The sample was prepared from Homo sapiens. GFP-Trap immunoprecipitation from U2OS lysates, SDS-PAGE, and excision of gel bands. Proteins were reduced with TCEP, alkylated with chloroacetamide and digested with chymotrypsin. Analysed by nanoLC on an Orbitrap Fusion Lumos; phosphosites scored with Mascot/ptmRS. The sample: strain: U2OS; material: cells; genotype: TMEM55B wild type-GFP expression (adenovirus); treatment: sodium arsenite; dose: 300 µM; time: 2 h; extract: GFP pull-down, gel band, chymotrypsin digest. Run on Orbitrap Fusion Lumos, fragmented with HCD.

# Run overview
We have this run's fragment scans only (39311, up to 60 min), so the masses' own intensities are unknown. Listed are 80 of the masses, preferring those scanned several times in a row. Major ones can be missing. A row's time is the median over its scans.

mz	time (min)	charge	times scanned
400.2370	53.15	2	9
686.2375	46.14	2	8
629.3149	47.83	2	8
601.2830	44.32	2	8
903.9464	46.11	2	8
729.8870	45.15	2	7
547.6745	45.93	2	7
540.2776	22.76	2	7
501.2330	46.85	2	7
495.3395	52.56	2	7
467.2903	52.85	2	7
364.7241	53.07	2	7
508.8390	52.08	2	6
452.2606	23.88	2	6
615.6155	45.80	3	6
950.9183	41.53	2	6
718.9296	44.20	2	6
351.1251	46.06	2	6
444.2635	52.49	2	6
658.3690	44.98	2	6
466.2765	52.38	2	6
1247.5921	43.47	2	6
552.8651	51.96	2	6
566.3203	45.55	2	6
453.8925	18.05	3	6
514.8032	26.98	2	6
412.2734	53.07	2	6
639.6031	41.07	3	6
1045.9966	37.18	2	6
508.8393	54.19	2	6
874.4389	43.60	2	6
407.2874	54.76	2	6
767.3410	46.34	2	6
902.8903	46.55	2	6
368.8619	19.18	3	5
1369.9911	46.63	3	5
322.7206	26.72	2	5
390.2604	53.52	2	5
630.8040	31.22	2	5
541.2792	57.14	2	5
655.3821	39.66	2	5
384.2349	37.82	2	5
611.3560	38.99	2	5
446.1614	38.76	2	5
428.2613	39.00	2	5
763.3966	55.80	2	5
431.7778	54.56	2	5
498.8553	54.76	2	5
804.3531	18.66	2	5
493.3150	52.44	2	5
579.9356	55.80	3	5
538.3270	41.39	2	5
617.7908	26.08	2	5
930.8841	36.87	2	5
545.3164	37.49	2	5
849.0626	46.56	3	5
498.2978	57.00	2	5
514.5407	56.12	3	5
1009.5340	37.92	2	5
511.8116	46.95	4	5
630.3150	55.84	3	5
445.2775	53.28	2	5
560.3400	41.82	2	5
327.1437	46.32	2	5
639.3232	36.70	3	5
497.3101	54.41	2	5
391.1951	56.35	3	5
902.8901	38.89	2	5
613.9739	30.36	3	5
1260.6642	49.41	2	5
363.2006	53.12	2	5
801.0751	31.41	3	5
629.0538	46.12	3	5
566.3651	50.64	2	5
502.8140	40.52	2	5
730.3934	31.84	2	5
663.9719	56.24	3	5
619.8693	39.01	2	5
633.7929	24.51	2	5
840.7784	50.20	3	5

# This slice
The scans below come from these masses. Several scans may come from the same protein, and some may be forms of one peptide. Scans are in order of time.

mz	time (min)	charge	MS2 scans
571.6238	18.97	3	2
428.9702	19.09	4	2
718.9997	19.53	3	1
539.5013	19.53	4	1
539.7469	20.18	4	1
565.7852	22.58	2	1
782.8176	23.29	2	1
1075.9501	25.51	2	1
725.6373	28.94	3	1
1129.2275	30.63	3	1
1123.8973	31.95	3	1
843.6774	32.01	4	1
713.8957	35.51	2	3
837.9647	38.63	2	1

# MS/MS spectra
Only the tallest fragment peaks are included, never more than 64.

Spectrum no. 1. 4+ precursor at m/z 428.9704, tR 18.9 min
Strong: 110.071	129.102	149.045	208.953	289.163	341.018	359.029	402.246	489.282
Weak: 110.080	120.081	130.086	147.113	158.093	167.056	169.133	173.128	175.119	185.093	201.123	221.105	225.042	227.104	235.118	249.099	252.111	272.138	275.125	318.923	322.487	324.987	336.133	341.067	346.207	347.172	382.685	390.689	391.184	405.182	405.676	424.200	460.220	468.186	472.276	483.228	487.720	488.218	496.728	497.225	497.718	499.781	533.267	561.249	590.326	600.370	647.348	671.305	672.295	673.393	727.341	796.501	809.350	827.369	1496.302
ID: QHSAQHHPSITSLNR
Probability correct: 0.90
Explained peaks: 110.071 = H immonium; 158.093 = y1-17; 175.119 = y1; 249.099 = b2-17; 272.138 = y2-17; 289.163 = y2; 336.133 = b3-17; 402.246 = y3; 405.182 = b7-17^2+; 424.200 = b4; 489.282 = y4; 496.728 = b9-18^2+; 497.225 = b9-17^2+; 590.326 = y5; 671.305 = b6-18; 672.295 = b6-17; 809.350 = b7-17

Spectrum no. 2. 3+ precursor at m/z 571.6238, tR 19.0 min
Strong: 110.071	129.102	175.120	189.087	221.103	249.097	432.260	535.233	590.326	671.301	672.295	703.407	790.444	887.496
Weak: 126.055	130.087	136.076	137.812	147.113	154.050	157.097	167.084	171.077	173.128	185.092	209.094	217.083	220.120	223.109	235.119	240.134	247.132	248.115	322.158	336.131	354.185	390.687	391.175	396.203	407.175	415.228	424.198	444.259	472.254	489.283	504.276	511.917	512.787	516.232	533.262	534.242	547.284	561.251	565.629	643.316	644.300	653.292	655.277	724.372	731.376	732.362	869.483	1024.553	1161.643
The same neutral mass as scan 1, at another charge and at about the same time. Recurring here: that scan's b4, y1, y4 and y5.
ID: QHSAQHHPSITSLNR
Probability correct: 0.99
Explained peaks: 110.071 = H immonium; 157.097 = internal-PS-28; 167.084 = internal-PS-18; 171.077 = internal-TS-18; 175.120 = y1; 185.092 = internal-PS; 189.087 = internal-TS; 235.119 = internal-HP; 248.115 = b2-18; 249.097 = b2-17; 336.131 = b3-17; 396.203 = a4; 407.175 = b4-17; 424.198 = b4; 444.259 = y8^2+; 472.254 = y4-17; 489.283 = y4; 504.276 = y9-17^2+; 512.787 = y9^2+; 534.242 = b5-18; 535.233 = b5-17; 565.629 = precursor-18^3+; 590.326 = y5; 671.301 = b6-18; 672.295 = b6-17; 703.407 = y6; 724.372 = y13^2+; 790.444 = y7; 869.483 = y8-18; 887.496 = y8; 1024.553 = y9

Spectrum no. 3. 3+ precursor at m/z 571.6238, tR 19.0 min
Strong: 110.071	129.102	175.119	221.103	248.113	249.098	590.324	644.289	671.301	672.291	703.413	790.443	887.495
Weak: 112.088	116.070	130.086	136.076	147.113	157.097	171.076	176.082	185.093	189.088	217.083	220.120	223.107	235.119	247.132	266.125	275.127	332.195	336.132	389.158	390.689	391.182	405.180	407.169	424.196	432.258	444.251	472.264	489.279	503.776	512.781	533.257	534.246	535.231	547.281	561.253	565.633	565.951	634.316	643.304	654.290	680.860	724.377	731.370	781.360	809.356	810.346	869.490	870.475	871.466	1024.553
Same precursor as scan 2 and at about the same time. Shared peaks include that scan's y5, y6, y7, y8, y8^2+, y9, y9^2+ and y13^2+.
ID: QHSAQHHPSITSLNR
Probability correct: 0.99
Explained peaks: 110.071 = H immonium; 112.088 = R-17 immonium; 157.097 = internal-PS-28; 171.076 = internal-TS-18; 175.119 = y1; 185.093 = internal-PS; 189.088 = internal-TS; 235.119 = internal-HP; 247.132 = internal-HH-28; 248.113 = b2-18; 249.098 = b2-17; 266.125 = b2; 275.127 = internal-HH; 336.132 = b3-17; 405.180 = b7-17^2+; 407.169 = b4-17; 424.196 = b4; 444.251 = y8^2+; 489.279 = y4; 503.776 = y9-18^2+; 512.781 = y9^2+; 534.246 = b5-18; 535.231 = b5-17; 565.951 = precursor-17^3+; 590.324 = y5; 671.301 = b6-18; 672.291 = b6-17; 680.860 = y12^2+; 703.413 = y6; 724.377 = y13^2+; 790.443 = y7; 869.490 = y8-18; 870.475 = y8-17; 887.495 = y8; 1024.553 = y9

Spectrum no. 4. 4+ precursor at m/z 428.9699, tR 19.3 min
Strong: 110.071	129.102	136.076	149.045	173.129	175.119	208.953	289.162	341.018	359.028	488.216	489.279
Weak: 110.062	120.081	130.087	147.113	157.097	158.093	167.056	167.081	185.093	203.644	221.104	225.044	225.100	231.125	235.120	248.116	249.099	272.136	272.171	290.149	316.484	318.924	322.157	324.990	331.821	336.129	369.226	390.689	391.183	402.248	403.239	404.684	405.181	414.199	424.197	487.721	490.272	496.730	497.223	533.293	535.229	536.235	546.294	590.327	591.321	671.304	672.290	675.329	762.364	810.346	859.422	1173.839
Same neutral mass as scan 2, at another charge and at about the same time. Shared peaks include that scan's b4, y1, y4 and y5.
ID: QHSAQHHPSITSLNR
Probability correct: 0.90
Explained peaks: 110.071 = H immonium; 158.093 = y1-17; 175.119 = y1; 248.116 = b2-18; 249.099 = b2-17; 272.136 = y2-17; 289.162 = y2; 336.129 = b3-17; 402.248 = y3; 404.684 = b7-18^2+; 405.181 = b7-17^2+; 424.197 = b4; 489.279 = y4; 496.730 = b9-18^2+; 497.223 = b9-17^2+; 535.229 = b5-17; 590.327 = y5; 671.304 = b6-18; 672.290 = b6-17

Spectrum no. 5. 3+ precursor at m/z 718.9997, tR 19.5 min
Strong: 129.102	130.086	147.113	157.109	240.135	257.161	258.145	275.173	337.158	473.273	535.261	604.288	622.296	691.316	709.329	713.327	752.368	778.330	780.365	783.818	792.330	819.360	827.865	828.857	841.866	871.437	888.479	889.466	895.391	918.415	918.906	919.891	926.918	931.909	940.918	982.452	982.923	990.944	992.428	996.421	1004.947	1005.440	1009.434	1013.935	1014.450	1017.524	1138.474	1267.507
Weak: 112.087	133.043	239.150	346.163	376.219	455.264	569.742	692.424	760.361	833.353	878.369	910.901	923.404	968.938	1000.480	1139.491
ID: RYTNSSADNEEC(+57.02)RVPTQK
Probability correct: 0.99
Explained peaks: 112.087 = R-17 immonium; 129.102 = y1-18; 130.086 = y1-17; 133.043 = C(cam) immonium; 147.113 = y1; 257.161 = y2-18; 258.145 = y2-17; 275.173 = y2; 346.163 = b6-18^2+; 376.219 = y3; 455.264 = y4-18; 473.273 = y4; 535.261 = b4; 569.742 = b10^2+; 604.288 = b5-18; 622.296 = b5; 691.316 = b6-18; 709.329 = b6; 713.327 = precursor-17^3+; 752.368 = a7; 780.365 = b7; 783.818 = b13-17^2+; 792.330 = b13^2+; 833.353 = b14-17^2+; 841.866 = b14^2+; 871.437 = y7-17; 878.369 = b8-17; 888.479 = y7; 895.391 = b8; 918.415 = y16^2+; 931.909 = b16-18^2+; 940.918 = b16^2+; 990.944 = y17-18^2+; 996.421 = b17-17^2+; 1000.480 = y8-17; 1004.947 = b17^2+; 1005.440 = b17^2+ 13C; 1009.434 = b9; 1017.524 = y8; 1138.474 = b10

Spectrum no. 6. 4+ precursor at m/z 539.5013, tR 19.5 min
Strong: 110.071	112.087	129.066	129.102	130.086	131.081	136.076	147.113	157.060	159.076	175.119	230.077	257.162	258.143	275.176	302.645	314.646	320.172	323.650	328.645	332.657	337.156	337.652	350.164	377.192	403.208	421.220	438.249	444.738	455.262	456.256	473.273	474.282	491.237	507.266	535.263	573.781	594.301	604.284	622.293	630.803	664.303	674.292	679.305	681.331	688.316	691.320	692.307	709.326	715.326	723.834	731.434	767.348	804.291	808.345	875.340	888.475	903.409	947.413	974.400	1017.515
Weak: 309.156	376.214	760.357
The same neutral mass as scan 5, in a different charge state and at about the same time. Recurring here: that scan's b4, b5, b6, y1, y3, y4, y7 and y8.
ID: RYTNSSADNEEC(+57.02)RVPTQK
Probability correct: 0.99
Explained peaks: 112.087 = R-17 immonium; 129.102 = y1-18; 130.086 = y1-17; 131.081 = internal-SA-28; 136.076 = Y immonium; 147.113 = y1; 159.076 = internal-SA; 230.077 = internal-DN; 257.162 = y2-18; 258.143 = y2-17; 302.645 = b5-18^2+; 320.172 = b2; 376.214 = y3; 403.208 = b3-18; 421.220 = b3; 444.738 = y7^2+; 455.262 = y4-18; 473.273 = y4; 507.266 = a4; 535.263 = b4; 573.781 = y9^2+; 594.301 = a5; 604.284 = b5-18; 622.293 = b5; 630.803 = y10^2+; 679.305 = y11-18^2+; 681.331 = a6; 688.316 = y11^2+; 691.320 = b6-18; 692.307 = b6-17; 709.326 = b6; 715.326 = y12-17^2+; 723.834 = y12^2+; 767.348 = y13^2+; 888.475 = y7; 1017.515 = y8

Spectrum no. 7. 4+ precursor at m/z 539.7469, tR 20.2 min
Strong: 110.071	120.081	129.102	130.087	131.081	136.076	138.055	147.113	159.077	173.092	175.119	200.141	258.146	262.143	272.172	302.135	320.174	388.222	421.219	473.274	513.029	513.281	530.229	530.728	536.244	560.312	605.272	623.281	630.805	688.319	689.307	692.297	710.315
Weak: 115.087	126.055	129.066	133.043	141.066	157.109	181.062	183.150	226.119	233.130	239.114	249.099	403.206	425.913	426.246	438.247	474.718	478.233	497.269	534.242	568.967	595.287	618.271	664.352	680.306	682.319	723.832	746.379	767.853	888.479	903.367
Against scan 5, this peptide measures about 0.98 Da heavier. Recurring here: scan 5's y1, y4 and y7. Shifted by that mass: scan 5's b4 to 536.244, b5 to 623.281, b6 to 710.315.
ID: RYTN(+0.98)SSADNEEC(+57.02)RVPTQK
Probability correct: 0.99
Explained peaks: 129.102 = y1-18; 130.087 = y1-17; 133.043 = C(cam) immonium; 136.076 = Y immonium; 147.113 = y1; 258.146 = y2-17; 320.174 = b2; 403.206 = b3-18; 421.219 = b3; 473.274 = y4; 536.244 = b4; 595.287 = a5; 605.272 = b5-18; 623.281 = b5; 630.805 = y10^2+; 682.319 = a6; 688.319 = y11^2+; 692.297 = b6-18; 710.315 = b6; 723.832 = y12^2+; 888.479 = y7

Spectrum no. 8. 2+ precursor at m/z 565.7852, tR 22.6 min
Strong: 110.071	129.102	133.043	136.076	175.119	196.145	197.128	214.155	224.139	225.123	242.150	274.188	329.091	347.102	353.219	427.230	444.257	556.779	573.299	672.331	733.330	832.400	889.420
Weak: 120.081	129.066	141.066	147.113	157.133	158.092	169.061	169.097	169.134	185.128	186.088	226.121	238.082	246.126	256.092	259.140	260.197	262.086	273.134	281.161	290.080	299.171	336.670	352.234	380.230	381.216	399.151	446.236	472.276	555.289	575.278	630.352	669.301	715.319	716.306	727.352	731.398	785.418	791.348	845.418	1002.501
ID: QLGVC(+57.02)EPATR
Probability correct: 0.99
Explained peaks: 133.043 = C(cam) immonium; 158.092 = y1-17; 169.097 = internal-PA; 175.119 = y1; 214.155 = a2; 224.139 = b2-18; 225.123 = b2-17; 242.150 = b2; 259.140 = y2-17; 262.086 = internal-C(+57.02)E-28; 281.161 = b3-18; 290.080 = internal-C(+57.02)E; 299.171 = b3; 380.230 = b4-18; 381.216 = b4-17; 427.230 = y4-17; 444.257 = y4; 555.289 = y5-18; 556.779 = precursor-18^2+; 573.299 = y5; 669.301 = b6-18; 715.319 = y6-18; 716.306 = y6-17; 733.330 = y6; 832.400 = y7; 889.420 = y8; 1002.501 = y9
Apparently also in the isolation window: EGC(+57.02)IPEGDVR (2+, m/z 566.26): 274.188 = y2; 347.102 = b3; 446.236 = y4; 575.278 = y5; 672.331 = y6; 785.418 = y7

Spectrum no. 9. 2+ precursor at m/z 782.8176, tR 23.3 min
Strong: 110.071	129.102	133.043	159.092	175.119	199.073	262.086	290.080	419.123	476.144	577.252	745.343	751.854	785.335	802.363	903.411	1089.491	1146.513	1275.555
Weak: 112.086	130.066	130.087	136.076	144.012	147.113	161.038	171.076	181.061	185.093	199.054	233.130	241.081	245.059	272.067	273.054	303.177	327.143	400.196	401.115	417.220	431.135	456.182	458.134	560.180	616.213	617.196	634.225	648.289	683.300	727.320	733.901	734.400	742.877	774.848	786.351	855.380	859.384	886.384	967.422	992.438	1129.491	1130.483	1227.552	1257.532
ID: C(+57.02)EEGWTGPAC(+57.02)NQR
Probability correct: 0.99
Explained peaks: 112.086 = R-17 immonium; 133.043 = a1; 159.092 = W immonium; 175.119 = y1; 262.086 = a2; 272.067 = b2-18; 290.080 = b2; 303.177 = y2; 400.196 = y3-17; 401.115 = b3-18; 417.220 = y3; 419.123 = b3; 458.134 = b4-18; 476.144 = b4; 577.252 = y4; 648.289 = y5; 745.343 = y6; 785.335 = y7-17; 802.363 = y7; 886.384 = y8-17; 903.411 = y8; 1089.491 = y9; 1129.491 = y10-17; 1146.513 = y10; 1275.555 = y11

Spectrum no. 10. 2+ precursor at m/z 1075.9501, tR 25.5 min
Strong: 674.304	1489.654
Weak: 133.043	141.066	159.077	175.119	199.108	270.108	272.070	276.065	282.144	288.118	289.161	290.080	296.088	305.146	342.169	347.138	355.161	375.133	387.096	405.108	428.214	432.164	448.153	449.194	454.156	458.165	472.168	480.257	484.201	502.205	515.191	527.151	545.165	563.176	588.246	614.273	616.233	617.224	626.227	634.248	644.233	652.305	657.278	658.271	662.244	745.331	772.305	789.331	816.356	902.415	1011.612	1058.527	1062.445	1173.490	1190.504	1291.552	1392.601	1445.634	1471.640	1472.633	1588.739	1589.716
ID: GTEC(+57.02)DVPTTQC(+57.02)IDPQC(+57.02)GGR
Probability correct: 0.99
Explained peaks: 133.043 = C(cam) immonium; 141.066 = b2-18; 159.077 = b2; 175.119 = y1; 199.108 = internal-PT; 270.108 = b3-18; 272.070 = internal-EC(+57.02)-18; 276.065 = internal-C(+57.02)D; 288.118 = b3; 289.161 = y3; 290.080 = internal-EC(+57.02); 375.133 = internal-C(+57.02)DV; 387.096 = internal-EC(+57.02)D-18; 405.108 = internal-EC(+57.02)D; 428.214 = internal-PTTQ; 432.164 = y4-17; 448.153 = b4; 449.194 = y4; 545.165 = b5-18; 563.176 = b5; 588.246 = internal-PTTQC(+57.02); 634.248 = a6; 644.233 = b6-18; 657.278 = y6-17; 662.244 = b6; 674.304 = y6; 745.331 = y13^2+; 772.305 = y7-17; 789.331 = y7; 902.415 = y8; 1062.445 = y9; 1190.504 = y10; 1291.552 = y11; 1392.601 = y12; 1471.640 = y13-18; 1472.633 = y13-17; 1489.654 = y13

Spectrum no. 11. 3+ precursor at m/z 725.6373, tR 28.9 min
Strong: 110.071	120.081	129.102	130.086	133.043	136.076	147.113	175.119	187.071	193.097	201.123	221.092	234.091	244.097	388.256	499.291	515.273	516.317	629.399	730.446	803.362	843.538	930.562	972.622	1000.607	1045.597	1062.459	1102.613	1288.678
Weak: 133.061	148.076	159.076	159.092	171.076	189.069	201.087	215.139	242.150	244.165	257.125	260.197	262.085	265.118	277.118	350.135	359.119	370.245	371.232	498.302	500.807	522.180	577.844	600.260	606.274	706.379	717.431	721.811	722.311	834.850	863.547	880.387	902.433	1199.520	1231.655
ID: C(+57.02)TLDQN(+0.98)GWHC(+57.02)VC(+57.02)QPGWR
Probability correct: 0.90
Explained peaks: 110.071 = H immonium; 133.043 = a1; 159.092 = W immonium; 175.119 = y1; 234.091 = a2; 262.085 = b2; 515.273 = y4; 600.260 = y9^2+; 721.811 = y11^2+; 722.311 = y11^2+ 13C; 803.362 = y6; 834.850 = y13-17^2+; 902.433 = y7; 1062.459 = y8; 1199.520 = y9

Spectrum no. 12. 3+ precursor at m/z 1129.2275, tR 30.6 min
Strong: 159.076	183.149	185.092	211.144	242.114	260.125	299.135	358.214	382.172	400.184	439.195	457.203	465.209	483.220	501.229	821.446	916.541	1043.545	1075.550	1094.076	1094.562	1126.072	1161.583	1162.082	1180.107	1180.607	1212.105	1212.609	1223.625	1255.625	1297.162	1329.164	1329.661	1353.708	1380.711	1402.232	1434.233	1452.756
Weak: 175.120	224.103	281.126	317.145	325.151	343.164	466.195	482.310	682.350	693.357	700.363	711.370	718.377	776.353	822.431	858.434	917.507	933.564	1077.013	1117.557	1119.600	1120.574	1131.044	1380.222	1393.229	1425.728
ID: TGTGTTPLFSTATPGYTM(+15.99)ASGSVYSPPTRPLPR
Probability correct: 0.90
Explained peaks: 159.076 = b2; 175.120 = y1; 242.114 = b3-18; 260.125 = b3; 299.135 = b4-18; 317.145 = b4; 358.214 = internal-PLF; 400.184 = b5-18; 482.310 = y4; 501.229 = b6-18; 711.370 = b8-18; 858.434 = b9-18; 916.541 = y8-17; 933.564 = y8; 1043.545 = y20-64^2+; 1075.550 = y20^2+; 1117.557 = b12-18; 1126.072 = y21^2+; 1161.583 = y22^2+; 1162.082 = y22^2+ 13C; 1180.107 = y23-64^2+; 1180.607 = y23-64^2+ 13C; 1212.105 = y23^2+; 1212.609 = y23^2+ 13C; 1223.625 = y24-64^2+; 1255.625 = y24^2+; 1297.162 = y25-64^2+; 1329.164 = y25^2+; 1329.661 = y25^2+ 13C; 1402.232 = y27-64^2+; 1425.728 = y27-17^2+; 1434.233 = y27^2+

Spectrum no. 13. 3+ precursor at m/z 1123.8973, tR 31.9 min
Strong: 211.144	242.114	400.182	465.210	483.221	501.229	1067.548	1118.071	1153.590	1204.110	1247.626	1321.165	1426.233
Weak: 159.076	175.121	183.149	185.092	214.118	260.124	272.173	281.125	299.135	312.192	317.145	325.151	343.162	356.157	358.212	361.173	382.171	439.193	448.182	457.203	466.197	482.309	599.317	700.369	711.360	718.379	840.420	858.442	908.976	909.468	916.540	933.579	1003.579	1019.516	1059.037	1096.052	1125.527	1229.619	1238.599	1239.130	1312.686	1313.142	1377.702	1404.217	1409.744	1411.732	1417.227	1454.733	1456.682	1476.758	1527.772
Against scan 12, this peptide measures about 15.99 Da lighter. The peaks in common include that scan's b2, b3, b4, y1, y4 and y8. Shifted by that mass, divided by the ion's charge: scan 12's y20^2+ to 1067.548, y21^2+ to 1118.071, y22^2+ to 1153.590, y23^2+ to 1204.110, y24^2+ to 1247.626.
ID: TGTGTTPLFSTATPGYTMASGSVYSPPTRPLPR
Probability correct: 0.99
Explained peaks: 159.076 = b2; 175.121 = y1; 183.149 = internal-PL-28; 185.092 = internal-SP; 211.144 = internal-PL; 242.114 = b3-18; 260.124 = b3; 272.173 = y2; 299.135 = b4-18; 312.192 = internal-TPL; 317.145 = b4; 358.212 = internal-PLF; 361.173 = internal-TGTT; 400.182 = b5-18; 482.309 = y4; 501.229 = b6-18; 711.360 = b8-18; 858.442 = y16^2+; 908.976 = y17^2+; 916.540 = y8-17; 933.579 = y8; 1003.579 = y9-17; 1059.037 = y20-17^2+; 1067.548 = y20^2+; 1118.071 = y21^2+; 1153.590 = y22^2+; 1204.110 = y23^2+; 1239.130 = y24-17^2+; 1247.626 = y24^2+; 1321.165 = y25^2+; 1377.702 = y26^2+; 1409.744 = y13-17; 1417.227 = y27-18^2+; 1426.233 = y27^2+; 1476.758 = y28^2+

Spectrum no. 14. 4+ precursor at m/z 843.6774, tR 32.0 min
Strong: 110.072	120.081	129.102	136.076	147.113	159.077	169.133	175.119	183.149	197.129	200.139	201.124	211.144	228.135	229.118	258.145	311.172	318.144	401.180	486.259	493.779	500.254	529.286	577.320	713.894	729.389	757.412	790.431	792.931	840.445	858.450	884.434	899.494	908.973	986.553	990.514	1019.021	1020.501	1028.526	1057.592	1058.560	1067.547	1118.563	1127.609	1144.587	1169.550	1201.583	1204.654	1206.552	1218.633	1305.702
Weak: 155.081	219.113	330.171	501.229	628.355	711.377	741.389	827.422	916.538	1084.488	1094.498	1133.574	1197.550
ID: TGTGTTPLFSTATPGYTMASGSVYSPPTRPLPR selected as M+2
Probability correct: 0.90
Explained peaks: 120.081 = F immonium; 136.076 = Y immonium; 159.077 = b2; 175.119 = y1; 318.144 = internal-PGY; 501.229 = b6-18; 711.377 = b8-18; 713.894 = y13^2+; 729.389 = b8; 757.412 = y14^2+; 792.931 = y15^2+; 858.450 = y16^2+; 908.973 = y17^2+; 916.538 = y8-17; 990.514 = y18^2+; 1019.021 = y19^2+; 1067.547 = y20^2+; 1144.587 = y22-18^2+

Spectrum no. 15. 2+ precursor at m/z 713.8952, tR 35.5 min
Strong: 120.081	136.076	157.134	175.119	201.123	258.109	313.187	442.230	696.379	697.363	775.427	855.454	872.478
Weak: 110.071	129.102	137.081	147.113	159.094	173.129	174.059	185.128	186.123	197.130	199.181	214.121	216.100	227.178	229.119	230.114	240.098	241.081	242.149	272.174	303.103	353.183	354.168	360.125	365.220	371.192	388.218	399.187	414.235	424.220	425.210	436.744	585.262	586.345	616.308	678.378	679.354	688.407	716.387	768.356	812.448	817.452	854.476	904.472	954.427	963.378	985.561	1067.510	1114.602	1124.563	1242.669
ID: AIQEIPPGIFWR
Probability correct: 0.99
Explained peaks: 120.081 = F immonium; 157.134 = a2; 159.094 = W immonium; 175.119 = y1; 185.128 = b2; 230.114 = internal-QE-28; 240.098 = internal-QE-18; 242.149 = internal-IQ; 258.109 = internal-QE; 313.187 = b3; 353.183 = internal-IQE-18; 365.220 = internal-IPPG; 371.192 = internal-IQE; 388.218 = y6^2+; 414.235 = a4; 424.220 = b4-18; 436.744 = y7^2+; 442.230 = b4; 678.378 = y5; 775.427 = y6; 855.454 = y7-17; 872.478 = y7; 985.561 = y8; 1114.602 = y9; 1242.669 = y10

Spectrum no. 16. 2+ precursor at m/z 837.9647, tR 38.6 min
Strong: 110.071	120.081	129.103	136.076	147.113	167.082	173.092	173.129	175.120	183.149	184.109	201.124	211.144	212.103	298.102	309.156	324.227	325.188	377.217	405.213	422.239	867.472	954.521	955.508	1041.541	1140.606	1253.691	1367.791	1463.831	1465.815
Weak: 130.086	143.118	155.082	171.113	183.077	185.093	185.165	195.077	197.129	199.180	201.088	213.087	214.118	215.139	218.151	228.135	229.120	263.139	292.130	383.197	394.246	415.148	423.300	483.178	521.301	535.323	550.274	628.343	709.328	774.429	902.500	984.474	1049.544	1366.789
ID: PNPIIVSSPLSTFFR
Probability correct: 0.99
Explained peaks: 120.081 = F immonium; 167.082 = internal-SP-18; 173.129 = internal-LS-28; 175.120 = y1; 183.149 = internal-PI-28; 184.109 = a2; 185.093 = internal-SP; 195.077 = b2-17; 201.124 = internal-LS; 211.144 = internal-PI; 212.103 = b2; 292.130 = b3-17; 309.156 = b3; 324.227 = internal-PII; 325.188 = internal-NPI; 394.246 = a4; 405.213 = b4-17; 422.239 = b4; 423.300 = internal-PIIV; 535.323 = b5; 867.472 = y7; 1041.541 = y9; 1140.606 = y10; 1253.691 = y11; 1366.789 = y12; 1367.791 = y12 13C; 1463.831 = y13

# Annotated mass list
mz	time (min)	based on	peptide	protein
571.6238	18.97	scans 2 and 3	QHSAQHHPSITSLNR	TENM3
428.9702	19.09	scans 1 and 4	QHSAQHHPSITSLNR	TENM3
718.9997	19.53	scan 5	RYTNSSADNEEC(+57.02)RVPTQK	TENM3
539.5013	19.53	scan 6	RYTNSSADNEEC(+57.02)RVPTQK	TENM3
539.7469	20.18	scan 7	RYTN(+0.98)SSADNEEC(+57.02)RVPTQK	TENM3
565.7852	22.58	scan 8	QLGVC(+57.02)EPATR	TENM3
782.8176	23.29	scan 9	C(+57.02)EEGWTGPAC(+57.02)NQR	TENM3
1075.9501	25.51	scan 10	GTEC(+57.02)DVPTTQC(+57.02)IDPQC(+57.02)GGR	TENM3
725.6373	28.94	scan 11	C(+57.02)TLDQN(+0.98)GWHC(+57.02)VC(+57.02)QPGWR	TENM3
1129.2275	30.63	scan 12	TGTGTTPLFSTATPGYTM(+15.99)ASGSVYSPPTRPLPR	TENM3
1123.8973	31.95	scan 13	TGTGTTPLFSTATPGYTMASGSVYSPPTRPLPR	TENM3
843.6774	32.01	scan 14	TGTGTTPLFSTATPGYTMASGSVYSPPTRPLPR selected as M+2	TENM3
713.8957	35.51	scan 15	AIQEIPPGIFWR	TENM3
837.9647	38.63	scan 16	PNPIIVSSPLSTFFR	TENM3

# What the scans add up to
- Scans 1, 2, 3, 4, 5, 6, 7, 8, 9, 10, 11, 12, 13, 14, 15 and 16: 9 peptides of Teneurin-3 (TENM3, Q9P273). These scans cover residues 22-39, 85-94, 191-205, 256-288, 394-405, 572-590, 698-710, 753-769 and 962-976 of its 2699 residues.